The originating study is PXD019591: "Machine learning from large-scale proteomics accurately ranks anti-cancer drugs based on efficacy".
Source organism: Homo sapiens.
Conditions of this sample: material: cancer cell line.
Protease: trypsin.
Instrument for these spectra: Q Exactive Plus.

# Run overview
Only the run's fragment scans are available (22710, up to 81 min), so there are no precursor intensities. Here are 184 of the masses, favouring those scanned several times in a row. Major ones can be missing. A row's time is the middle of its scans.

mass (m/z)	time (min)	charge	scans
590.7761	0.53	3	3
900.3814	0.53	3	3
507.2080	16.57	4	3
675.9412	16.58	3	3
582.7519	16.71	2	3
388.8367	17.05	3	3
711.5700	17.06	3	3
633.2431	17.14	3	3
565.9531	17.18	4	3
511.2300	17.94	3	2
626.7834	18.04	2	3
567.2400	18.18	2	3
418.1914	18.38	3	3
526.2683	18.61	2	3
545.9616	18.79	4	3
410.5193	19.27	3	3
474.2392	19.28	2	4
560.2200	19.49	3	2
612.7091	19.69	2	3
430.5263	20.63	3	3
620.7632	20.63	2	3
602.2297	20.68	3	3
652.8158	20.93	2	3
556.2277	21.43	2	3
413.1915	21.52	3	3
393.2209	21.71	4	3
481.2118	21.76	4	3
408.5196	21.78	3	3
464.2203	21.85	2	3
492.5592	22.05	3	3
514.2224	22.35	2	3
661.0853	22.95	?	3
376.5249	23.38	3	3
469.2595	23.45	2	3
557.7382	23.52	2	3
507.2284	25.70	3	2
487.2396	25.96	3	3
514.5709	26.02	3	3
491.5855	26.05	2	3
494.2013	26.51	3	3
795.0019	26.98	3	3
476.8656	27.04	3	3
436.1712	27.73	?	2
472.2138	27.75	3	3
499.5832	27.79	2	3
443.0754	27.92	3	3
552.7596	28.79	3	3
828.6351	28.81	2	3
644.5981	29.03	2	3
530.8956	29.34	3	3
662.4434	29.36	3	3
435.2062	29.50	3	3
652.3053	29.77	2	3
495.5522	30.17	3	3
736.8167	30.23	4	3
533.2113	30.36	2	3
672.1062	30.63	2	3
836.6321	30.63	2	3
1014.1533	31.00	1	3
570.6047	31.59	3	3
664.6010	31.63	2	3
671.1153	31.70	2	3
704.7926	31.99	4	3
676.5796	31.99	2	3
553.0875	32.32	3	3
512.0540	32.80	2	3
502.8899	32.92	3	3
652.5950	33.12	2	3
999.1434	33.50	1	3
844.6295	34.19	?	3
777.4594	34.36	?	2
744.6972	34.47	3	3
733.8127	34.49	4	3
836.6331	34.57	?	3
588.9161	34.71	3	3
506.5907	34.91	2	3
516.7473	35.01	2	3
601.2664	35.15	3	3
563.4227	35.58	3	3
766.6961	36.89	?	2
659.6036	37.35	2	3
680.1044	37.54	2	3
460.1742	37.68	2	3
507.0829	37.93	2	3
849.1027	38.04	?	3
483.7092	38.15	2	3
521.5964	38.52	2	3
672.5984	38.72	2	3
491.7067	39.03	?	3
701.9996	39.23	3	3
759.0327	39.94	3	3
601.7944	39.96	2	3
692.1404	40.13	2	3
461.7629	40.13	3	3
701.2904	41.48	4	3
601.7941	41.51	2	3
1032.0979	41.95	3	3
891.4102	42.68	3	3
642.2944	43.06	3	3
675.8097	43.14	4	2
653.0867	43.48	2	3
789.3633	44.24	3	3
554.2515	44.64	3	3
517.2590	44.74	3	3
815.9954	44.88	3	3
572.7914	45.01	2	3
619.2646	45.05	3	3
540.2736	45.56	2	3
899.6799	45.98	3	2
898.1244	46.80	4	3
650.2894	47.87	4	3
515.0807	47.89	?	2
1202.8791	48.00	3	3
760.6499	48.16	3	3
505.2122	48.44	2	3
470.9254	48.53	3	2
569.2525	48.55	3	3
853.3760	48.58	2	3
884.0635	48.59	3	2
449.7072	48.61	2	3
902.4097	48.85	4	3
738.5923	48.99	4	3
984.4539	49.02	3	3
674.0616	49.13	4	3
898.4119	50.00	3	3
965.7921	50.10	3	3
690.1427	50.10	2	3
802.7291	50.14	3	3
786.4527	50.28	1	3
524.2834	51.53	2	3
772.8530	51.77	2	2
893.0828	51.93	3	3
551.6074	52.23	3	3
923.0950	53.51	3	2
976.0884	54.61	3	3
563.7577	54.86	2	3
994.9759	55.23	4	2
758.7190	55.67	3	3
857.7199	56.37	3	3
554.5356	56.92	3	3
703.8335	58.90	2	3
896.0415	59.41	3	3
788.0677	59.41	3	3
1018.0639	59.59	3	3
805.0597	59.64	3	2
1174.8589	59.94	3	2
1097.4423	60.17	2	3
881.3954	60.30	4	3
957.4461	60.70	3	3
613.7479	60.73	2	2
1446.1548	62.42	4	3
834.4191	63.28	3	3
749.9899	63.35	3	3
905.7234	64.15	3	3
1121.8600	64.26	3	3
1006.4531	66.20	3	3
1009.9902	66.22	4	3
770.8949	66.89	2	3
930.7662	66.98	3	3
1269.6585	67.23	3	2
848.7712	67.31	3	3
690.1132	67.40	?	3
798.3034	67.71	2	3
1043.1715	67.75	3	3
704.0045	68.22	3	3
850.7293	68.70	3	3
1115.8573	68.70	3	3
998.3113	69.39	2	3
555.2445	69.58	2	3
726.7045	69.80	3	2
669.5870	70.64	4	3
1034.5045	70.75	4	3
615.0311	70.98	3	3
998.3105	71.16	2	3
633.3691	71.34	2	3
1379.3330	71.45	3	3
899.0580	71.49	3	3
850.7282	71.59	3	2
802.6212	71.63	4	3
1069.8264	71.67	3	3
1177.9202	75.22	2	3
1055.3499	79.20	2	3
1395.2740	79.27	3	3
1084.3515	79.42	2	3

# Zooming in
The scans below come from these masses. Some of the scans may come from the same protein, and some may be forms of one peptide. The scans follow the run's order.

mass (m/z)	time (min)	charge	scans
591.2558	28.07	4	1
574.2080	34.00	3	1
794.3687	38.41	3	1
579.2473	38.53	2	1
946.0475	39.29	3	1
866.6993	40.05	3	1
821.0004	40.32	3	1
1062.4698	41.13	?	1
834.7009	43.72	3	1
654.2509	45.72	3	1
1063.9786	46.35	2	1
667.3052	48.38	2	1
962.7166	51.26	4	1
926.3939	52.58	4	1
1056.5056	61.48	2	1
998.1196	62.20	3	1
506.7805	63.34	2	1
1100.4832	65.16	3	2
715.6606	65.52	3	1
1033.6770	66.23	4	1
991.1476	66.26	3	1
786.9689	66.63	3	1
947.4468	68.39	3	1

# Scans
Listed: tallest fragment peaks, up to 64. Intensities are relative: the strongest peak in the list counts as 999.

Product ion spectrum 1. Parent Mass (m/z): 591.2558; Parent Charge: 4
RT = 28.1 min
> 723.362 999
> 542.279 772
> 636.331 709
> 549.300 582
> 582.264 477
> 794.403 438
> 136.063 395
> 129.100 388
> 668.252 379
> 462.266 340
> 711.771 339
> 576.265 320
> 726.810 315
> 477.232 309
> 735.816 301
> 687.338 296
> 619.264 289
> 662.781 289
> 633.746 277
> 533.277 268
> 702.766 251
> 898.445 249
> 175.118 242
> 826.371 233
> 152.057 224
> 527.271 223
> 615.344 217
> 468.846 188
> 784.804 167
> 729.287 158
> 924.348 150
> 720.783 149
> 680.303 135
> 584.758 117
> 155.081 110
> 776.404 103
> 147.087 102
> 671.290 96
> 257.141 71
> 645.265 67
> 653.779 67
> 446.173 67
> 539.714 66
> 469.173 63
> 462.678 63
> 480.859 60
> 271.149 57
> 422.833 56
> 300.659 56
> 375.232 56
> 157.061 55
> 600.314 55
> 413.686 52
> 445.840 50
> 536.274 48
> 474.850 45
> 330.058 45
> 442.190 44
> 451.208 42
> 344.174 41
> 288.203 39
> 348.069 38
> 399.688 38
Peak labels: 175.118 -> y1 +R, 288.203 -> y2 +L, 375.232 -> y3 +S, 462.266 -> y4 +S, 549.300 -> y5 +S, 636.331 -> y6 +S, 723.362 -> y7 +S, 794.403 -> y8 +A, 271.149 -> b2 +NR, 924.348 -> b7, 462.678 -> b7²⁺, 539.714 -> b9²⁺ +PG, 633.746 -> b11²⁺ +MG, 422.833 -> b11³⁺, 720.783 -> b13²⁺ +SS, 480.859 -> b13³⁺, 784.804 -> b14²⁺ +Q, 477.232 -> b4-H3PO4, 826.371 -> b7-H3PO4, 413.686 -> b7-H3PO4²⁺, 584.758 -> b11-H3PO4²⁺, 668.252 -> b12-H2O²⁺, 711.771 -> b13-H2O²⁺, 735.816 -> b14-H3PO4²⁺, 155.081 -> internal PG
Match: NRHS[Phospho]PDHPGMGSSQASSSSSLR
Confidence in the match: 99%
Protein: Mediator of RNA polymerase II transcription subunit 19 (MED19, A0JLT2)

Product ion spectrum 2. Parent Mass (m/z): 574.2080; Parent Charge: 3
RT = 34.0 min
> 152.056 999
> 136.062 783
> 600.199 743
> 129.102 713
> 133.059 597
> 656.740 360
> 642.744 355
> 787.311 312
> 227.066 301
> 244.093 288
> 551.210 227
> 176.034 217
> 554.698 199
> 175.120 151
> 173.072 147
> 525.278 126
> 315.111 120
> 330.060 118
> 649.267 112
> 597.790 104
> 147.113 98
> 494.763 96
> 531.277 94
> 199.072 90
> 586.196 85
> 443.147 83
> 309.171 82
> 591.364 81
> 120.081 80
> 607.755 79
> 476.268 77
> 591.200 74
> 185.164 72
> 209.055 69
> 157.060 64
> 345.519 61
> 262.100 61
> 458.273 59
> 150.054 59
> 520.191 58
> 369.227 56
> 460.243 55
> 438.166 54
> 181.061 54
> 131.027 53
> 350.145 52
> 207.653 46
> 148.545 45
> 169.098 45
Peak labels: 133.059 -> y1 +N, 262.100 -> y2 +E, 443.147 -> b8²⁺, 520.191 -> b10²⁺ +PG, 600.199 -> b11²⁺ +C[Carbamidomethyl], 656.740 -> b12²⁺ +L, 244.093 -> y2-H2O, 438.166 -> b5-H3PO4, 787.311 -> b8-H3PO4, 551.210 -> b11-H3PO4²⁺, 591.200 -> b11-H2O²⁺, 607.755 -> b12-H3PO4²⁺, 315.111 -> internal PGC[Carbamidomethyl], 350.145 -> internal PDH
Match: GSSHS[Phospho]PDHPGC[Carbamidomethyl]LM[Oxidation]EN
Confidence in the match: 70%
Other candidates: GSS[Phospho]HSPDHPGC[Carbamidomethyl]LM[Oxidation]EN (confidence 15%); GS[Phospho]SHSPDHPGC[Carbamidomethyl]LM[Oxidation]EN (confidence 10%)
Localization is not certain.
Protein: Snurportin-1 (SNUPN, O95149)

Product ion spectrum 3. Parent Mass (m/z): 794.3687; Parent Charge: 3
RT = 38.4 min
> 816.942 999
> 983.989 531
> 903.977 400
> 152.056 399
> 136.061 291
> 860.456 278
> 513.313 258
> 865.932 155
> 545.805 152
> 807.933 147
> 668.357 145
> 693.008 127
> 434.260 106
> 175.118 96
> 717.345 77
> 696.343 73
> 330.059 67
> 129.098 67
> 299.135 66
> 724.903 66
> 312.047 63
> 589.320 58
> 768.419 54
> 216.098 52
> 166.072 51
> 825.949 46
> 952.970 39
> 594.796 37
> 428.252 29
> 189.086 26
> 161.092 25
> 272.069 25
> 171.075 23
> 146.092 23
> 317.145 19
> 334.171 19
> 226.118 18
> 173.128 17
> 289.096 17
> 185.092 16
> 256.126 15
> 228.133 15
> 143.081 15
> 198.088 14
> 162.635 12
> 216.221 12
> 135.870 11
Peak labels: 175.118 -> y1 +R, 513.313 -> y4 +PQI, 434.260 -> y7²⁺ +PTR, 594.796 -> y10²⁺ +PGS[Phospho], 717.345 -> y13²⁺ +SAS, 865.932 -> y16²⁺ +PSL, 952.970 -> y18²⁺ +SS, 189.086 -> b2 +TS, 317.145 -> b3 +Q, 545.805 -> y10-H3PO4²⁺, 589.320 -> y11-H3PO4²⁺, 668.357 -> y13-H3PO4²⁺, 724.903 -> y14-H3PO4²⁺, 768.419 -> y15-H3PO4²⁺, 816.942 -> y16-H3PO4²⁺, 860.456 -> y17-H3PO4²⁺, 903.977 -> y18-H3PO4²⁺, 983.989 -> y19-H3PO4²⁺, 171.075 -> b2-H2O, 299.135 -> b3-H2O, 161.092 -> a2, 185.092 -> internal SP, 198.088 -> internal SQ-H2O, 216.098 -> internal SQ, 226.118 -> internal PQ, 289.096 -> internal QC[Carbamidomethyl]
Match: TSQC[Carbamidomethyl]SSPSLSASPGS[Phospho]PTRPQIR
Confidence in the match: 98%
Protein: Zinc finger E-box-binding homeobox 1 (ZEB1, P37275)

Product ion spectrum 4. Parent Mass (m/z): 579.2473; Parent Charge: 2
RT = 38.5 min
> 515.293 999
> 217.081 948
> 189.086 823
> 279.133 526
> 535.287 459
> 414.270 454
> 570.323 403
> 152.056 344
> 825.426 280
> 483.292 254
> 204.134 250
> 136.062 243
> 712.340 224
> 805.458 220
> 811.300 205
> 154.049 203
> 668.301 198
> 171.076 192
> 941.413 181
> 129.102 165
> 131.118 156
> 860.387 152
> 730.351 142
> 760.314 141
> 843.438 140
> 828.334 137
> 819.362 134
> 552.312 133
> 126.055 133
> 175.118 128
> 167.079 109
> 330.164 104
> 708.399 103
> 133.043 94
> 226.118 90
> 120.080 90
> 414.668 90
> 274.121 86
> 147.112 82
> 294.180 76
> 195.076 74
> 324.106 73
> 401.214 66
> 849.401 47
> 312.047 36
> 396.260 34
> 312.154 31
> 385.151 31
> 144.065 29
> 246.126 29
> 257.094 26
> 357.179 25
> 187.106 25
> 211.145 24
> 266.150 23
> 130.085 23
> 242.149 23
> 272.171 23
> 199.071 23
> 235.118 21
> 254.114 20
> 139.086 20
Peak labels: 147.112 -> y1 +K, 204.134 -> y2 +G, 414.270 -> y4 +PL, 668.301 -> y6 +SS[Phospho], 828.334 -> y7 +C[Carbamidomethyl], 414.668 -> y7²⁺, 941.413 -> y8 +L, 217.081 -> b2 +SE, 330.164 -> b3 +L, 129.102 -> y1-H2O, 130.085 -> y1-NH3, 187.106 -> y2-NH3, 396.260 -> y4-H2O, 483.292 -> y5-H3PO4, 242.149 -> y5-H3PO4²⁺, 570.323 -> y6-H3PO4, 730.351 -> y7-H3PO4, 811.300 -> y7-NH3, 843.438 -> y8-H3PO4, 199.071 -> b2-H2O, 312.154 -> b3-H2O, 189.086 -> a2, 211.145 -> internal PL, 246.126 -> internal LC[Carbamidomethyl]-CO, 274.121 -> internal LC[Carbamidomethyl], 133.043 -> imm(C(cam))
Match: SELC[Carbamidomethyl]SS[Phospho]PLGK
Confidence in the match: 98%
Protein: Little elongation complex subunit 1 (ICE1, Q9Y2F5)

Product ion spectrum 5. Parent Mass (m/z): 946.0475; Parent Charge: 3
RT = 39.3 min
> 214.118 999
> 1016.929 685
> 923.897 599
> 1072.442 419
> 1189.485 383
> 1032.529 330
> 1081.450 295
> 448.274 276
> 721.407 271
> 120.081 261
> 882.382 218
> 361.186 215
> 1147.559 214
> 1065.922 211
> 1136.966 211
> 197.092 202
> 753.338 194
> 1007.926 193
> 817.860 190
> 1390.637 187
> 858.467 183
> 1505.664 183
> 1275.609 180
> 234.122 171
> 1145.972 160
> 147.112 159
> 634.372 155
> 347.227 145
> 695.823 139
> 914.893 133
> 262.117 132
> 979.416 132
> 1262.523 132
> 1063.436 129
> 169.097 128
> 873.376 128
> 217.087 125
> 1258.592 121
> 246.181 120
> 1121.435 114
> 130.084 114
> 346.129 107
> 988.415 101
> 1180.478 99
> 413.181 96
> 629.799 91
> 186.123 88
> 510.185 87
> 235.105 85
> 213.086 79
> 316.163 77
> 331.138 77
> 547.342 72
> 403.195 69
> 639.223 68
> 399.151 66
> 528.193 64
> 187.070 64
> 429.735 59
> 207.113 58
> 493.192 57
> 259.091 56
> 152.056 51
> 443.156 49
Peak labels: 147.112 -> y1 +K, 246.181 -> y2 +V, 347.227 -> y3 +T, 448.274 -> y4 +T, 547.342 -> y5 +V, 634.372 -> y6 +S, 721.407 -> y7 +S, 858.467 -> y8 +H, 429.735 -> y8²⁺, 1032.529 -> y10 +SS, 1147.559 -> y11 +D, 1275.609 -> y12 +Q, 1390.637 -> y13 +D, 695.823 -> y13²⁺, 1505.664 -> y14 +D, 753.338 -> y14²⁺, 817.860 -> y15²⁺ +E, 882.382 -> y16²⁺ +E, 1065.922 -> y19²⁺ +GET[Phospho], 214.118 -> b2 +VN, 361.186 -> b3 +F, 130.084 -> y1-NH3, 1258.592 -> y12-NH3, 629.799 -> y12-NH3²⁺, 873.376 -> y16-H2O²⁺, 923.897 -> y17-H3PO4²⁺, 988.415 -> y18-H3PO4²⁺, 1016.929 -> y19-H3PO4²⁺, 1081.450 -> y20-H3PO4²⁺, 1121.435 -> y20-H2O²⁺, 1145.972 -> y21-H3PO4²⁺, 1189.485 -> y22-H3PO4²⁺, 197.092 -> b2-NH3, 186.123 -> a2, 187.070 -> internal EG, 207.113 -> internal FS-CO, 234.122 -> internal NF-CO, 235.105 -> internal FS, 259.091 -> internal EE, 262.117 -> internal NF, 493.192 -> internal FSEE, 120.081 -> imm(F)
Match: VNFSEEGET[Phospho]EEDDQDSSHSSVTTVK
Confidence in the match: 99%
Protein: Torsin-1A-interacting protein 1 (TOR1AIP1, Q5JTV8)

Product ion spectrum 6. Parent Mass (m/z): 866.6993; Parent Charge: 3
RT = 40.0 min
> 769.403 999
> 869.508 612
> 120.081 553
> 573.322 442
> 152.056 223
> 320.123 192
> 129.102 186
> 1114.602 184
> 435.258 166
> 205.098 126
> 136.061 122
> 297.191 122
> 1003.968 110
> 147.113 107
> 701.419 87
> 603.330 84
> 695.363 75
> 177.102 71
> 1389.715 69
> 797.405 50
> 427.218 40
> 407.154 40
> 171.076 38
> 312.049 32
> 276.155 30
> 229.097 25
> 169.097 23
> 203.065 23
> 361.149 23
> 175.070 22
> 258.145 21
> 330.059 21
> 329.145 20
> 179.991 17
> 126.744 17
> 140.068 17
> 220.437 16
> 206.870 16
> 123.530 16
Peak labels: 147.113 -> y1 +K, 276.155 -> y2 +E, 573.322 -> y5 +PTV, 701.419 -> y6 +K, 869.508 -> y8 +PA, 435.258 -> y8²⁺, 1114.602 -> y11 +GST, 1389.715 -> y14 +SST, 695.363 -> y14²⁺, 797.405 -> y16²⁺ +GF, 205.098 -> b2 +FG, 320.123 -> b3 +D, 407.154 -> b4 +S, 129.102 -> y1-H2O, 258.145 -> y2-H2O, 1003.968 -> y20-H3PO4²⁺, 177.102 -> a2, 169.097 -> internal PA, 175.070 -> internal SS, 203.065 -> internal DS, 297.191 -> internal PAK, 427.218 -> internal PTVE, 120.081 -> imm(F)
Match: FGDSSDS[Phospho]DNGFSSTGSTPAKPTVEK
Confidence in the match: 85%
Other candidates: FGDSS[Phospho]DSDNGFSSTGSTPAKPTVEK (confidence 10%)
Localization is not certain.
Protein: m7GpppN-mRNA hydrolase (DCP2, Q8IU60)

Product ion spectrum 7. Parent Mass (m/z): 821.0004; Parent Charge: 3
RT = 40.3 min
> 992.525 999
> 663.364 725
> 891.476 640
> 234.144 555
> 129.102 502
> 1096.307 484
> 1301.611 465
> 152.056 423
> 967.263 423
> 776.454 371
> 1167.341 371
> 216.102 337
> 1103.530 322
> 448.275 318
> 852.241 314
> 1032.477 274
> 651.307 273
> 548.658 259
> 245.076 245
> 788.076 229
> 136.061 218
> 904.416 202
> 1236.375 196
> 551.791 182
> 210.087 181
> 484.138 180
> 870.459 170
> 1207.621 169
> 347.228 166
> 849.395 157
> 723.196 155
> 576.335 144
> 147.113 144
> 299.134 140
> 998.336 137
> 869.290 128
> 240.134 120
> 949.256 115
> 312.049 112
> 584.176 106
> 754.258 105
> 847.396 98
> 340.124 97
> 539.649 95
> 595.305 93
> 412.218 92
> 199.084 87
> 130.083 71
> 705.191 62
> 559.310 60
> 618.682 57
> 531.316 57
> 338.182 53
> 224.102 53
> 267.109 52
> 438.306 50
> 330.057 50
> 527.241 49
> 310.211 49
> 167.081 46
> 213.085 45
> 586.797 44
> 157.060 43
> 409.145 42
Peak labels: 147.113 -> y1 +K, 234.144 -> y2 +S, 347.228 -> y3 +I, 448.275 -> y4 +T, 576.335 -> y5 +Q, 663.364 -> y6 +S, 776.454 -> y7 +L, 891.476 -> y8 +D, 992.525 -> y9 +T, 1207.621 -> y11 +SQ, 340.124 -> b3 +DSH, 723.196 -> b6 +S[Phospho]SE, 852.241 -> b7 +E, 967.263 -> b8 +D, 484.138 -> b8²⁺, 1096.307 -> b9 +E, 548.658 -> b9²⁺, 1167.341 -> b10 +A, 584.176 -> b10²⁺, 129.102 -> y1-H2O, 559.310 -> y5-NH3, 551.791 -> y10-H2O²⁺, 595.305 -> y11-H2O²⁺, 409.145 -> b4-H3PO4, 705.191 -> b6-H2O, 754.258 -> b7-H3PO4, 869.290 -> b8-H3PO4, 949.256 -> b8-H2O, 998.336 -> b9-H3PO4, 539.649 -> b9-H2O²⁺, 1236.375 -> b11-H2O, 618.682 -> b11-H2O²⁺, 245.076 -> internal ED
Match: DSHS[Phospho]SEEDEASSQTDLSQTISK
Confidence in the match: 75%
Other candidates: DSHSS[Phospho]EEDEASSQTDLSQTISK (confidence 15%); DS[Phospho]HSSEEDEASSQTDLSQTISK (confidence 5%)
Localization is not certain.
Protein: Torsin-1A-interacting protein 1 (TOR1AIP1, Q5JTV8)

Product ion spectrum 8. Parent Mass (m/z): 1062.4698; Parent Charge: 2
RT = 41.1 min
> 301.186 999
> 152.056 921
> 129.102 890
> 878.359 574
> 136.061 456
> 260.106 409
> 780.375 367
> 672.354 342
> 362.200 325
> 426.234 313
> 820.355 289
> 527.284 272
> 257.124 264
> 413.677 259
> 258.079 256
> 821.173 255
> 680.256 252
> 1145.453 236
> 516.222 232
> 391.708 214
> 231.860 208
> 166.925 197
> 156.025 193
Peak labels: 301.186 -> y3 +PGK, 527.284 -> y5 +PE, 878.359 -> y8 +PSS[Phospho], 260.106 -> b2 +MQ, 516.222 -> b5 +AGQ, 129.102 -> y1-H2O, 780.375 -> y8-H3PO4, 257.124 -> internal QAG
Match: MQAGQISVQSSEPSS[Phospho]PEPGK
Confidence in the match: 70%
Other candidates: MQAGQISVQSSEPS[Phospho]SPEPGK (confidence 15%)
Localization is not certain.
Protein: Zinc finger E-box-binding homeobox 1 (ZEB1, P37275)

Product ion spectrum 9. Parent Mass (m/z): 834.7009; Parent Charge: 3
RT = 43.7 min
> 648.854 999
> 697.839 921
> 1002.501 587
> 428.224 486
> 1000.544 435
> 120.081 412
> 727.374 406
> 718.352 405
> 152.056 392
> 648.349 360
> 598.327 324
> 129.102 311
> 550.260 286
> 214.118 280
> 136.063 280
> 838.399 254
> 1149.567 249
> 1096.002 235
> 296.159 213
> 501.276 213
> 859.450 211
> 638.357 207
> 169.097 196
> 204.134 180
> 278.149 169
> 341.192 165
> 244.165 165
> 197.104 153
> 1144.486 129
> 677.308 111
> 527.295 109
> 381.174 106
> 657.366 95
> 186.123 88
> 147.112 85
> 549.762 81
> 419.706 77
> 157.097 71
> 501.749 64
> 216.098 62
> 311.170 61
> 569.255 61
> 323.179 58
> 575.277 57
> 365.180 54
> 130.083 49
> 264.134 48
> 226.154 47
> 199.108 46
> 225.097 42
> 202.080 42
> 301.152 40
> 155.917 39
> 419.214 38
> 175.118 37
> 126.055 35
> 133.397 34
Peak labels: 147.112 -> y1 +K, 204.134 -> y2 +G, 341.192 -> y3 +H, 428.224 -> y4 +S, 527.295 -> y5 +V, 598.327 -> y6 +A, 727.374 -> y7 +E, 1002.501 -> y9 +FQ, 501.749 -> y9²⁺, 1149.567 -> y10 +F, 575.277 -> y10²⁺, 214.118 -> b2 +VN, 301.152 -> b3 +S, 365.180 -> b7²⁺, 129.102 -> y1-H2O, 323.179 -> y3-H2O, 838.399 -> y8-NH3, 419.214 -> y8-H2O²⁺, 419.706 -> y8-NH3²⁺, 1096.002 -> y21-H3PO4²⁺, 186.123 -> a2, 120.081 -> imm(F)
Match: VNSNGKES[Phospho]PGSSEFFQEAVSHGK
Confidence in the match: 45%
Other candidates: VNSNGKESPGSS[Phospho]EFFQEAVSHGK (confidence 20%); VNSNGKESPGS[Phospho]SEFFQEAVSHGK (confidence 20%); VNS[Phospho]NGKESPGSSEFFQEAVSHGK (confidence 5%)
Localization is not certain.
Protein: Mesoderm induction early response protein 1 (MIER1, Q8N108)

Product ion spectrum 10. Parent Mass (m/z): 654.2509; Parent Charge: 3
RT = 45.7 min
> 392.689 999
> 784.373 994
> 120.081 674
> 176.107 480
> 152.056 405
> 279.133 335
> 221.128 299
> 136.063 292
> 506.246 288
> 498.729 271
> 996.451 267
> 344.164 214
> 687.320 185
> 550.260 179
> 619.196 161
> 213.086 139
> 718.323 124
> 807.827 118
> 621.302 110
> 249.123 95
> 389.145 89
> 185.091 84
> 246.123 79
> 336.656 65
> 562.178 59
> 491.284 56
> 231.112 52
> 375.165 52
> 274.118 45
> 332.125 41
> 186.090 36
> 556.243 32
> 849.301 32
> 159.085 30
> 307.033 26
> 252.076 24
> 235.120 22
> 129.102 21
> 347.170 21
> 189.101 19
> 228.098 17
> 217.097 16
Peak labels: 279.133 -> y2 +PY, 550.260 -> y4 +RD, 687.320 -> y5 +H, 344.164 -> y5²⁺, 784.373 -> y6 +P, 392.689 -> y6²⁺, 996.451 -> y8 +PD, 498.729 -> y8²⁺, 556.243 -> y9²⁺ +D, 249.123 -> b2 +FT, 807.827 -> y14-H3PO4²⁺, 231.112 -> b2-H2O, 375.165 -> b4-H3PO4, 221.128 -> a2, 185.091 -> internal DP-CO, 213.086 -> internal DP, 235.120 -> internal PH, 506.246 -> internal DPHR, 718.323 -> internal PDPHRD, 120.081 -> imm(F)
Match: FTGS[Phospho]FDDDPDPHRDPY
Confidence in the match: 98%
Protein: Protein transport protein Sec16A (SEC16A, O15027)

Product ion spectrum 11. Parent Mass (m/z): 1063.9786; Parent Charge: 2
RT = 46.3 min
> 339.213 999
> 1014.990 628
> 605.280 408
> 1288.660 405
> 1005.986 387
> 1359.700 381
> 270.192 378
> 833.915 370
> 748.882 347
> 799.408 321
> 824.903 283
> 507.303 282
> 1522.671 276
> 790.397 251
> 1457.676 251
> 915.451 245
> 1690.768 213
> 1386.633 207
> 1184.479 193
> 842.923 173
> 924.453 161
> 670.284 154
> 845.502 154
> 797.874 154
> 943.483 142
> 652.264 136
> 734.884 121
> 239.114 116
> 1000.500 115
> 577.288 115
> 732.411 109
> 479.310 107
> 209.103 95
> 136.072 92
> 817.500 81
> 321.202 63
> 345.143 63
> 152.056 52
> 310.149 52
Peak labels: 345.143 -> y2 +YY, 670.284 -> y5 +HTS, 1184.479 -> y11, 1522.671 -> y14 +PQL, 1690.768 -> y16 +PA, 270.192 -> b2 +RL, 605.280 -> b5 +S[Phospho]PA, 943.483 -> b8 +PQL, 1000.500 -> b9 +G, 1386.633 -> b13, 1457.676 -> b14 +A, 797.874 -> b15²⁺ +H, 652.264 -> y5-H2O, 339.213 -> b3-H3PO4, 507.303 -> b5-H3PO4, 732.411 -> b7-H3PO4, 845.502 -> b8-H3PO4, 1288.660 -> b13-H3PO4, 1359.700 -> b14-H3PO4, 748.882 -> b15-H3PO4²⁺, 799.408 -> b16-H3PO4²⁺, 842.923 -> b17-H3PO4²⁺, 924.453 -> b18-H3PO4²⁺, 577.288 -> a5, 1014.990 -> precursor-H3PO4²⁺, 209.103 -> internal AH, 239.114 -> internal HT, 310.149 -> internal AHT
Match: RLS[Phospho]PAPQLGPSSDAHTSYY
Confidence in the match: 99%
Protein: SUN domain-containing protein 2 (SUN2, Q9UH99)

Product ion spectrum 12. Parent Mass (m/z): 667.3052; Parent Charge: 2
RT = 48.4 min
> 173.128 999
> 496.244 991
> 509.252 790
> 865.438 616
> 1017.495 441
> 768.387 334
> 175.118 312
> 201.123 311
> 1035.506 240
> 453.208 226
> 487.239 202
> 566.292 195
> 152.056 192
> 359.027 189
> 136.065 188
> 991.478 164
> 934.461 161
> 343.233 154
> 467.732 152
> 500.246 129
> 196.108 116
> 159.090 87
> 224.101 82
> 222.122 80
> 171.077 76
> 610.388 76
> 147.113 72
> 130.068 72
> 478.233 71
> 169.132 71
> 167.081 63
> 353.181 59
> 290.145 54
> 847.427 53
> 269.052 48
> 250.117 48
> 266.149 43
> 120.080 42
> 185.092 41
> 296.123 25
Peak labels: 175.118 -> y1 +R, 290.145 -> y2 +D, 453.208 -> y3 +Y, 566.292 -> y4 +L, 768.387 -> y6 +TT, 865.438 -> y7 +P, 201.123 -> b2 +SI, 847.427 -> y7-H2O, 934.461 -> y8-H3PO4, 467.732 -> y8-H3PO4²⁺, 1035.506 -> y9-H3PO4, 173.128 -> a2, 269.052 -> internal TS[Phospho]
Match: SITS[Phospho]PTTLYDR
Confidence in the match: 99%
Protein: Retinoblastoma-like protein 2 (RBL2, Q08999)

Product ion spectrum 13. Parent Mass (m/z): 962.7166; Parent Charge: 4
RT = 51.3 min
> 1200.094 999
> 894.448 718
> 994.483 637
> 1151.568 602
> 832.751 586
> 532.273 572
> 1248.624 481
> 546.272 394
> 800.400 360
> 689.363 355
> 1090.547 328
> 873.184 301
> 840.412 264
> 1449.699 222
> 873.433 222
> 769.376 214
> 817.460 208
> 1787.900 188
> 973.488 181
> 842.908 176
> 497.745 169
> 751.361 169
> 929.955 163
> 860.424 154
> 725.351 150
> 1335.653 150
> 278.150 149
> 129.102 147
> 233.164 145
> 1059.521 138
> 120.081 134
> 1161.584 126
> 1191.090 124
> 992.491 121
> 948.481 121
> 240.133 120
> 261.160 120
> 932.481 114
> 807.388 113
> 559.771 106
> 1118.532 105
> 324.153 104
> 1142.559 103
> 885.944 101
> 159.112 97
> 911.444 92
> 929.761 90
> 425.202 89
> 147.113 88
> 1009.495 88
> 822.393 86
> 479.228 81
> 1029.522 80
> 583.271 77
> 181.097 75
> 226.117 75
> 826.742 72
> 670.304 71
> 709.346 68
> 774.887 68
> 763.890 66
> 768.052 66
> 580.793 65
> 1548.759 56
Peak labels: 147.113 -> y1 +K, 278.150 -> y2 +M, 479.228 -> y4 +SN, 689.363 -> y6 +PL, 817.460 -> y7 +K, 932.481 -> y8 +D, 1090.547 -> y10 +SA, 1161.584 -> y11 +A, 1248.624 -> y12 +S, 1335.653 -> y13 +S, 1449.699 -> y14 +N, 725.351 -> y14²⁺, 1548.759 -> y15 +V, 774.887 -> y15²⁺, 1787.900 -> y18 +PAA, 894.448 -> y18²⁺, 973.488 -> y20²⁺ +SA, 1059.521 -> y22²⁺ +TA, 1151.568 -> y24²⁺ +PS, 768.052 -> y24³⁺, 1200.094 -> y25²⁺ +P, 800.400 -> y25³⁺, 832.751 -> y26³⁺ +P, 261.160 -> b2 +IF, 1029.522 -> b10, 129.102 -> y1-H2O, 885.944 -> y18-NH3²⁺, 1142.559 -> y24-H2O²⁺, 1191.090 -> y25-H2O²⁺, 233.164 -> a2, 240.133 -> internal APA, 324.153 -> internal PPE, 425.202 -> internal PPET, 583.271 -> internal PPETSA, 120.081 -> imm(F)
Match: IFPPETSASVAAT[Phospho]PPPSTASAPAAVNSSASADKPLSNMK
Confidence in the match: 70%
Other candidates: IFPPETSAS[Phospho]VAATPPPSTASAPAAVNSSASADKPLSNMK (confidence 10%); IFPPETS[Phospho]ASVAATPPPSTASAPAAVNSSASADKPLSNMK (confidence 10%); IFPPET[Phospho]SASVAATPPPSTASAPAAVNSSASADKPLSNMK (confidence 5%)
Localization is not certain.
Protein: Poly [ADP-ribose] polymerase 1 (PARP1, P09874)

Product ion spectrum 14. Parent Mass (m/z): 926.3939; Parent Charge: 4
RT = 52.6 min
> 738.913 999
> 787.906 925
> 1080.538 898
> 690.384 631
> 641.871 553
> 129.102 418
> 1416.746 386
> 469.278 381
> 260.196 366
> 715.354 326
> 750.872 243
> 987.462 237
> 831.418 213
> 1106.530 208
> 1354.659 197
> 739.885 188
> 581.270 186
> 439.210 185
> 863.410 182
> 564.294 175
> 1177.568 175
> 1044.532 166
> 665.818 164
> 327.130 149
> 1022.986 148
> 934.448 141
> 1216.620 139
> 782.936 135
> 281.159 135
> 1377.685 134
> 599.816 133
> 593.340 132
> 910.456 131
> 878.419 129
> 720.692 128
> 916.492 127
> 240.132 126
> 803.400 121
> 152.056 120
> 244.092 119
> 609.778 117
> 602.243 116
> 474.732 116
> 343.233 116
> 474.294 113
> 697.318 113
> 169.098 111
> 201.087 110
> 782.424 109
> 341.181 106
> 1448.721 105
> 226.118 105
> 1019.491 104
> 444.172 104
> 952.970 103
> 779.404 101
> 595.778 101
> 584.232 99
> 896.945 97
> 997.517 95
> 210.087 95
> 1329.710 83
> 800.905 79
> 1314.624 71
Peak labels: -
Match: unknown

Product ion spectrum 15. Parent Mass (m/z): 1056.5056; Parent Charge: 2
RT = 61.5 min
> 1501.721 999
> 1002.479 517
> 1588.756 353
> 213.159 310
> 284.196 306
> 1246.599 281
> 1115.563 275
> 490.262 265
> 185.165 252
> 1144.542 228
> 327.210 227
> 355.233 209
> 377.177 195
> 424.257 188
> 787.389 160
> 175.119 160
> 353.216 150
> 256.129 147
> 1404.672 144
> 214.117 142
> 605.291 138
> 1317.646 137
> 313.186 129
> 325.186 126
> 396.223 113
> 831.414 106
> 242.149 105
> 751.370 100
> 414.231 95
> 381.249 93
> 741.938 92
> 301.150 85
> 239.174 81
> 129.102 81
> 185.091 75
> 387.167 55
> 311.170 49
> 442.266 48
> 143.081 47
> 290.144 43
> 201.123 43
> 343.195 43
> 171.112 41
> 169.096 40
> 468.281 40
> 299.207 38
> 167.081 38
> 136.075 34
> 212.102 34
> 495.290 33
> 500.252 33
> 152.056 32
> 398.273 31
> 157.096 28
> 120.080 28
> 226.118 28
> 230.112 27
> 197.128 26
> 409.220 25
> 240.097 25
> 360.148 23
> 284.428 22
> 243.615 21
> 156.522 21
Peak labels: 175.119 -> y1 +R, 290.144 -> y2 +D, 377.177 -> y3 +S, 490.262 -> y4 +L, 605.291 -> y5 +D, 213.159 -> b2 +LV, 284.196 -> b3 +A, 355.233 -> b4 +A, 360.148 -> y3-NH3, 787.389 -> y7-H3PO4, 1002.479 -> y9-H3PO4, 1115.563 -> y10-H3PO4, 1246.599 -> y11-H3PO4, 1317.646 -> y12-H3PO4, 1404.672 -> y13-H3PO4, 1501.721 -> y14-H3PO4, 751.370 -> y14-H3PO4²⁺, 1588.756 -> y15-H3PO4, 495.290 -> b6-H2O, 185.165 -> a2, 143.081 -> internal AA, 157.096 -> internal SP-CO, 167.081 -> internal SP-H2O, 171.112 -> internal VA, 185.091 -> internal SP, 201.123 -> internal LS, 212.102 -> internal AAS-H2O, 214.117 -> internal AAA, 230.112 -> internal AAS, 242.149 -> internal VAA, 256.129 -> internal ASP, 301.150 -> internal AAAS, 313.186 -> internal VAAA, 387.167 -> internal PSAM, 500.252 -> internal PSAML
Match: LVAAASPSAMLSQS[Phospho]LDLSDR
Confidence in the match: 90%
Other candidates: LVAAASPSAMLS[Phospho]QSLDLSDR (confidence 5%)
Localization is not certain.
Protein: Unconventional myosin-IXb (MYO9B, Q13459)

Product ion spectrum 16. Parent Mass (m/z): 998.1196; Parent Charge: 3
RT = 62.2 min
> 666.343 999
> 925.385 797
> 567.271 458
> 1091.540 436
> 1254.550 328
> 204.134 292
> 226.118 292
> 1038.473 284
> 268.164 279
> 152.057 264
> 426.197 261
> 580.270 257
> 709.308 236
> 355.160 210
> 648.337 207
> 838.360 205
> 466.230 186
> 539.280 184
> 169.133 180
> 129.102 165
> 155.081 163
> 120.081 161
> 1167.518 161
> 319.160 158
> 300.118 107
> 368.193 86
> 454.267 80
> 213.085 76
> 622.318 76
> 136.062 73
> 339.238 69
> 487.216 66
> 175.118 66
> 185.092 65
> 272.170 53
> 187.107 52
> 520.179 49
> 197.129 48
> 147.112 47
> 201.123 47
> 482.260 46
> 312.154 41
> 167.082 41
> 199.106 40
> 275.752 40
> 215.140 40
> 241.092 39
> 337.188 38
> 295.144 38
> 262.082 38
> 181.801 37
Peak labels: 147.112 -> y1 +K, 204.134 -> y2 +G, 319.160 -> y3 +D, 466.230 -> y4 +F, 580.270 -> y5 +N, 709.308 -> y6 +E, 355.160 -> y6²⁺, 838.360 -> y7 +E, 925.385 -> y8 +S, 1038.473 -> y9 +L, 1167.518 -> y10 +E, 1254.550 -> y11 +S, 185.092 -> b2 +SP, 300.118 -> b3 +D, 567.271 -> b6 +PGI, 666.343 -> b7 +V, 1091.540 -> b11, 129.102 -> y1-H2O, 187.107 -> y2-NH3, 167.082 -> b2-H2O, 648.337 -> b7-H2O, 539.280 -> a6, 155.081 -> internal PG, 169.133 -> internal VP-CO, 197.129 -> internal VP, 201.123 -> internal LS, 213.085 -> internal PD, 226.118 -> internal PQ, 268.164 -> internal PGI, 368.193 -> internal PVGN, 426.197 -> internal PQEA, 622.318 -> internal PQEAPV, 120.081 -> imm(F)
Match: SPDPGIVPQEAPVGNS[Phospho]LSELSEENFDGK
Confidence in the match: 98%
Protein: Protein transport protein Sec16A (SEC16A, O15027)

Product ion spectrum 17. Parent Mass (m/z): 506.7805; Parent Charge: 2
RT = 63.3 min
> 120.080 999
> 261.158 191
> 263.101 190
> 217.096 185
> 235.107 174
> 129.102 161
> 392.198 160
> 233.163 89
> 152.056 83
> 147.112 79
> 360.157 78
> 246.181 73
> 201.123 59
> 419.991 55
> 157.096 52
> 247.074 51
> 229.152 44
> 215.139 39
Peak labels: -
Match: unassigned

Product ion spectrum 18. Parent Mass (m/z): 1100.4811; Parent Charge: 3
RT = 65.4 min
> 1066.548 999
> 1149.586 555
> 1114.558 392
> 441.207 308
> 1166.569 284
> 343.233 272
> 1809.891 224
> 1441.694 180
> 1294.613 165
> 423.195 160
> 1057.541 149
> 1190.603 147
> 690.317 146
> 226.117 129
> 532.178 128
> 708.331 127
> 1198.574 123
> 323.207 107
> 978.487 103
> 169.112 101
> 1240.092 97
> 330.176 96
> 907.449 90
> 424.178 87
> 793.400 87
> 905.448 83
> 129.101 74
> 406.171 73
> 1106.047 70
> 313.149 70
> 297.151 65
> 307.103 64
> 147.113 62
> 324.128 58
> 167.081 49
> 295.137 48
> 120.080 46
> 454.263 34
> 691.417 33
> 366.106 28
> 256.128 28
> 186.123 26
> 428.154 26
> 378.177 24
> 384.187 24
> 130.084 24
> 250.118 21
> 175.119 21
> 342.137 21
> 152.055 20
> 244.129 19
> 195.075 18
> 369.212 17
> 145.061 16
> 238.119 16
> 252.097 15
Peak labels: 147.113 -> y1 +K, 343.233 -> y3 +PV, 793.400 -> y7, 907.449 -> y8 +N, 978.487 -> y9 +A, 1166.569 -> y11 +TS, 1294.613 -> y12 +Q, 1441.694 -> y13 +F, 1809.891 -> y17, 905.448 -> y17²⁺, 1066.548 -> y20²⁺ +PPK, 1198.574 -> y22²⁺ +PS[Phospho], 145.061 -> b2 +GS, 244.129 -> b3 +V, 129.101 -> y1-H2O, 130.084 -> y1-NH3, 454.263 -> y4-H2O, 1057.541 -> y20-H2O²⁺, 1149.586 -> y22-H3PO4²⁺, 1240.092 -> y23-H3PO4²⁺, 226.117 -> b3-H2O, 313.149 -> b4-H3PO4, 441.207 -> b5-H3PO4, 238.119 -> internal PTG-H2O, 256.128 -> internal PTG, 323.207 -> internal PPK, 366.106 -> internal PST[Phospho], 369.212 -> internal PTGI, 120.080 -> imm(F)
Match: GSVS[Phospho]QPST[Phospho]PS[Phospho]PPKPTGIFQTSANSSFEPVK
Confidence in the match: 90%
Other candidates: GSVS[Phospho]QPS[Phospho]TPS[Phospho]PPKPTGIFQTSANSSFEPVK (confidence 5%)
Localization is not certain.
Protein: Protein transport protein Sec16A (SEC16A, O15027)

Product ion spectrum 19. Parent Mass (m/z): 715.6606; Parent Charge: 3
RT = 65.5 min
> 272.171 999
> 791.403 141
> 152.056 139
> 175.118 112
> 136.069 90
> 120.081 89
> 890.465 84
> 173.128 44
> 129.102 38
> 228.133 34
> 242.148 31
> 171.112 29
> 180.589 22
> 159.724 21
Peak labels: 175.118 -> y1 +R, 272.171 -> y2 +P, 791.403 -> y6, 890.465 -> y7 +V, 171.112 -> internal GL, 228.133 -> internal VQ, 242.148 -> internal GLA
Match: S[Phospho]LSTNGENMGLAVQYLDPR
Confidence in the match: 25%
Other candidates: SLS[Phospho]TNGENMGLAVQYLDPR (confidence 20%); SLST[Phospho]NGENMGLAVQYLDPR (confidence 10%)
Localization is not certain.
Protein: Mitogen-activated protein kinase kinase kinase 3 (MAP3K3, Q99759), if the peptide is right

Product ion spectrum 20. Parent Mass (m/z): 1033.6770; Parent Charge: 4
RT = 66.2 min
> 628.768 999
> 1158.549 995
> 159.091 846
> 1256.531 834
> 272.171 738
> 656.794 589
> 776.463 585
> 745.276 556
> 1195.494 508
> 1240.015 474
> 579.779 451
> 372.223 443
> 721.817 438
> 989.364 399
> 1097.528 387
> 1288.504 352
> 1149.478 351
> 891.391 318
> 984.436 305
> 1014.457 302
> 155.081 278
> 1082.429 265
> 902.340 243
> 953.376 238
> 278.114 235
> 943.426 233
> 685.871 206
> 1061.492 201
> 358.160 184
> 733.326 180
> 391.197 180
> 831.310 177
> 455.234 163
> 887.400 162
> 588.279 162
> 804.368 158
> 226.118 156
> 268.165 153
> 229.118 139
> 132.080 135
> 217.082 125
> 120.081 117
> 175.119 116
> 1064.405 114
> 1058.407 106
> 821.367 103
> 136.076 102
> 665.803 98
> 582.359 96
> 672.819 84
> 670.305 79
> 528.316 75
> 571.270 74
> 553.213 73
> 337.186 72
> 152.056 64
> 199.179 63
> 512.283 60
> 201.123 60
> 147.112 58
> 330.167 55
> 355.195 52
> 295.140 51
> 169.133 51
Peak labels: 175.119 -> y1 +R, 272.171 -> y2 +P, 553.213 -> y4 +NS[Phospho], 831.310 -> y6 +YD, 902.340 -> y7 +A, 989.364 -> y8 +S, 1256.531 -> y11 +PGL, 628.768 -> y11²⁺, 217.082 -> b2 +DT, 745.276 -> b6, 1058.407 -> b9 +PSE, 455.234 -> y4-H3PO4, 733.326 -> y6-H3PO4, 804.368 -> y7-H3PO4, 891.391 -> y8-H3PO4, 1061.492 -> y10-H3PO4, 1158.549 -> y11-H3PO4, 579.779 -> y11-H3PO4²⁺, 672.819 -> y12-H3PO4²⁺, 1064.405 -> b18-H2O²⁺, 1240.015 -> b23-H3PO4²⁺, 155.081 -> internal PG, 201.123 -> internal LS, 229.118 -> internal ID, 268.165 -> internal PGL, 355.195 -> internal PGLS, 358.160 -> internal IDE, 120.081 -> imm(F), 136.076 -> imm(Y), 159.091 -> imm(W)
Match: DTFEHDPSES[Phospho]IDEFNKSSATSGDIWPGLSAYDNS[Phospho]PR
Confidence in the match: 45%
Other candidates: DTFEHDPS[Phospho]ESIDEFNKSSATSGDIWPGLSAYDNS[Phospho]PR (confidence 10%); DTFEHDPSESIDEFNKSS[Phospho]ATSGDIWPGLSAYDNS[Phospho]PR (confidence 10%); DTFEHDPSESIDEFNKS[Phospho]SATSGDIWPGLSAYDNS[Phospho]PR (confidence 10%)
Localization is not certain.
Protein: Bcl-2-associated transcription factor 1 (BCLAF1, Q9NYF8), if the peptide is right

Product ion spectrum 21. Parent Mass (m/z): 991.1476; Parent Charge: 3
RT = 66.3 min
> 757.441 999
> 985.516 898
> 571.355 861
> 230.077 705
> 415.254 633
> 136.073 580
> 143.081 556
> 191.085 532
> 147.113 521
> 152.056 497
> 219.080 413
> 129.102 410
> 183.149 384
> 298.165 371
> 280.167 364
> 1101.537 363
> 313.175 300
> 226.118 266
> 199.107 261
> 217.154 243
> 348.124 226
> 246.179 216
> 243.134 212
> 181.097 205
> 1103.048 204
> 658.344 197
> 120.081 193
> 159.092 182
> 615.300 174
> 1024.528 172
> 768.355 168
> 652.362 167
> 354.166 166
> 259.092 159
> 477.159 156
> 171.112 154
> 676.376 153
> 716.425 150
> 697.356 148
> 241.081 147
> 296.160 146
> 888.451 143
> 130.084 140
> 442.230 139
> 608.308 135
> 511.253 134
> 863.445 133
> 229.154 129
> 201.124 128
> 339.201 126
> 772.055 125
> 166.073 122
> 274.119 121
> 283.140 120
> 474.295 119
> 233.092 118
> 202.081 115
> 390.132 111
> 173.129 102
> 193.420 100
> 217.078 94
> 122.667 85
Peak labels: 147.113 -> y1 +K, 246.179 -> y2 +V, 173.129 -> y3²⁺ +V, 474.295 -> y4 +E, 716.425 -> y6 +LE, 888.451 -> y8 +GD, 985.516 -> y9 +P, 442.230 -> b4, 652.362 -> b6 +PL, 129.102 -> y1-H2O, 130.084 -> y1-NH3, 229.154 -> y2-NH3, 296.160 -> b3-NH3
Match: QALEPLPQGIQESLNNSS[Phospho]PGDLEEVVK
Confidence in the match: 65%
Other candidates: QALEPLPQGIQESLNNS[Phospho]SPGDLEEVVK (confidence 15%); QALEPLPQGIQES[Phospho]LNNSSPGDLEEVVK (confidence 10%)
Localization is not certain.
Protein: YY1-associated protein 1 (YY1AP1, Q9H869)

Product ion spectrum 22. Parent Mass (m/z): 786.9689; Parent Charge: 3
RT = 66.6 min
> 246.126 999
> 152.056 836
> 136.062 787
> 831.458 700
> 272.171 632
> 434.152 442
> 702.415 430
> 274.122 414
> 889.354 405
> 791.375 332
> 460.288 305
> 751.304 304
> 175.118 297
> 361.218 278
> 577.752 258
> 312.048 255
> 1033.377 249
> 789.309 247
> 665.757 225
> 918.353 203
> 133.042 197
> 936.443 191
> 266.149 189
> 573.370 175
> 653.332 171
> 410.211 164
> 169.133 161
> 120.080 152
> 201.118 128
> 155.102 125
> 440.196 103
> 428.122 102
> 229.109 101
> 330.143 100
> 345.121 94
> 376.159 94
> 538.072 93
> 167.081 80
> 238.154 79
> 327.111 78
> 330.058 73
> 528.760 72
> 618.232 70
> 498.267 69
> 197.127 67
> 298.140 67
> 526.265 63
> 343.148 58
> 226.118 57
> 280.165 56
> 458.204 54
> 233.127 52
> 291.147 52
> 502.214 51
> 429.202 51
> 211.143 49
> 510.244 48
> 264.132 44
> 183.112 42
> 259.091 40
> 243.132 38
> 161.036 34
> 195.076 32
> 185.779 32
Peak labels: 175.118 -> y1 +R, 272.171 -> y2 +P, 751.304 -> y6, 376.159 -> y6²⁺, 274.122 -> b2 +C[Carbamidomethyl]I, 434.152 -> b3 +C[Carbamidomethyl], 618.232 -> b5 +PS, 653.332 -> y6-H3PO4, 133.042 -> a1, 246.126 -> a2, 327.111 -> internal C[Carbamidomethyl]PS-H2O, 345.121 -> internal C[Carbamidomethyl]PS, 458.204 -> internal IC[Carbamidomethyl]PS
Match: C[Carbamidomethyl]IC[Carbamidomethyl]PSLPYSPVS[Phospho]S[Phospho]PQSS[Phospho]PR
Confidence in the match: 10%
Other candidates: C[Carbamidomethyl]IC[Carbamidomethyl]PSLPYS[Phospho]PVSS[Phospho]PQSS[Phospho]PR (confidence 10%); C[Carbamidomethyl]IC[Carbamidomethyl]PSLPYS[Phospho]PVS[Phospho]SPQSS[Phospho]PR (confidence 5%)
Localization is not certain.
Protein: Calcium/calmodulin-dependent protein kinase kinase 2 (CAMKK2, Q96RR4), if the peptide is right

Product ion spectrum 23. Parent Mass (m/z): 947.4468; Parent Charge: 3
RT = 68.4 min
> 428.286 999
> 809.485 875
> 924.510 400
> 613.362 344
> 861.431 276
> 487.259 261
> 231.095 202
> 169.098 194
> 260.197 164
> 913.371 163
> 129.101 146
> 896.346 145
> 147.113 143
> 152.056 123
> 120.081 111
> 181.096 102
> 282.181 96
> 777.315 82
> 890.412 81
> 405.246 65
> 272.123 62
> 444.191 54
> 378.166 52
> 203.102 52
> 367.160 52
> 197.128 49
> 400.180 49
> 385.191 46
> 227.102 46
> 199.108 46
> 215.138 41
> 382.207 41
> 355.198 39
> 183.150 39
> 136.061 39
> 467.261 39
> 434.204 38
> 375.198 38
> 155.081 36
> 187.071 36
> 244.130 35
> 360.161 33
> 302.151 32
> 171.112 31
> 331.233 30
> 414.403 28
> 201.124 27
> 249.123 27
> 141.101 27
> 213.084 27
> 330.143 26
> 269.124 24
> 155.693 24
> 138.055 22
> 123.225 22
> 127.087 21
Peak labels: 147.113 -> y1 +K, 260.197 -> y2 +L, 331.233 -> y3 +A, 428.286 -> y4 +P, 613.362 -> y6 +GQ, 809.485 -> y8 +PV, 405.246 -> y8²⁺, 924.510 -> y9 +D, 231.095 -> b2 +TE, 378.166 -> b3 +F, 129.101 -> y1-H2O, 861.431 -> y17-H3PO4²⁺, 213.084 -> b2-H2O, 777.315 -> b7-H2O, 890.412 -> b8-H2O, 203.102 -> a2, 141.101 -> internal PA-CO, 169.098 -> internal PA, 171.112 -> internal PT-CO, 181.096 -> internal PT-H2O, 187.071 -> internal GE, 197.128 -> internal PV, 199.108 -> internal PT, 249.123 -> internal FT, 282.181 -> internal PAL, 302.151 -> internal GMI, 382.207 -> internal PVGQ, 434.204 -> internal FTQG, 444.191 -> internal PTMN, 120.081 -> imm(F)
Match: TEFTQGMILPTMNGES[Phospho]VDPVGQPALK
Confidence in the match: 60%
Other candidates: TEFTQGMILPT[Phospho]MNGESVDPVGQPALK (confidence 25%)
Localization is not certain.
Protein: Activator of 90 kDa heat shock protein ATPase homolog 1 (AHSA1, O95433)

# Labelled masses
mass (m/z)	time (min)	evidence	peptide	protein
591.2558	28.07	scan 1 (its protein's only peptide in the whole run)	NRHS[Phospho]PDHPGMGSSQASSSSSLR	MED19 (rests on one peptide)
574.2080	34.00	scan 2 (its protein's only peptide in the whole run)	GSSHS[Phospho]PDHPGC[Carbamidomethyl]LM[Oxidation]EN (site uncertain)	SNUPN (rests on one peptide)
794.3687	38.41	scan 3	TSQC[Carbamidomethyl]SSPSLSASPGS[Phospho]PTRPQIR	ZEB1
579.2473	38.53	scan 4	SELC[Carbamidomethyl]SS[Phospho]PLGK	ICE1
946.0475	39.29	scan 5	VNFSEEGET[Phospho]EEDDQDSSHSSVTTVK	TOR1AIP1
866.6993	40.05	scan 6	FGDSSDS[Phospho]DNGFSSTGSTPAKPTVEK (site uncertain)	DCP2
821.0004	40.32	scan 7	DSHS[Phospho]SEEDEASSQTDLSQTISK (site uncertain)	TOR1AIP1
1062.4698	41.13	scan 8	MQAGQISVQSSEPSS[Phospho]PEPGK (site uncertain)	ZEB1
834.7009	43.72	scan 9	VNSNGKES[Phospho]PGSSEFFQEAVSHGK (site uncertain)	MIER1
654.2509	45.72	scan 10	FTGS[Phospho]FDDDPDPHRDPY	SEC16A
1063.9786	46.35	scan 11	RLS[Phospho]PAPQLGPSSDAHTSYY	SUN2
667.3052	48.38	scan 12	SITS[Phospho]PTTLYDR	RBL2
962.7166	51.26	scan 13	IFPPETSASVAAT[Phospho]PPPSTASAPAAVNSSASADKPLSNMK (site uncertain)	PARP1
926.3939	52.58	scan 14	unknown	-
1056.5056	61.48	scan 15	LVAAASPSAMLSQS[Phospho]LDLSDR (site uncertain)	MYO9B
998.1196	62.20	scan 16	SPDPGIVPQEAPVGNS[Phospho]LSELSEENFDGK	SEC16A
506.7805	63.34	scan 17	unknown	-
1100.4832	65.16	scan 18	GSVS[Phospho]QPST[Phospho]PS[Phospho]PPKPTGIFQTSANSSFEPVK (site uncertain)	SEC16A
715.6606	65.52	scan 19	S[Phospho]LSTNGENMGLAVQYLDPR (only a guess)	MAP3K3, if the peptide is right
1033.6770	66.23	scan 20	DTFEHDPSES[Phospho]IDEFNKSSATSGDIWPGLSAYDNS[Phospho]PR (only a guess)	BCLAF1, if the peptide is right
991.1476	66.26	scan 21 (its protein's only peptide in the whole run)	QALEPLPQGIQESLNNSS[Phospho]PGDLEEVVK (site uncertain)	YY1AP1 (rests on one peptide)
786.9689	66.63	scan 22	C[Carbamidomethyl]IC[Carbamidomethyl]PSLPYSPVS[Phospho]S[Phospho]PQSS[Phospho]PR (only a guess)	CAMKK2, if the peptide is right
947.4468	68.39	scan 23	TEFTQGMILPTMNGES[Phospho]VDPVGQPALK (site uncertain)	AHSA1

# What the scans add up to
- Scans 3 and 8: 2 peptides of Zinc finger E-box-binding homeobox 1 (ZEB1, P37275). These scans cover residues 308-329 and 632-651 of its 1124 residues.
- Scans 5 and 7: 2 peptides of Torsin-1A-interacting protein 1 (TOR1AIP1, Q5JTV8). These scans cover residues 153-174 and 212-236 of its 583 residues.
- Scans 10, 16 and 18: 3 peptides of Protein transport protein Sec16A (SEC16A, O15027). These scans cover residues 586-615, 1324-1339 and 2022-2049 of its 2357 residues.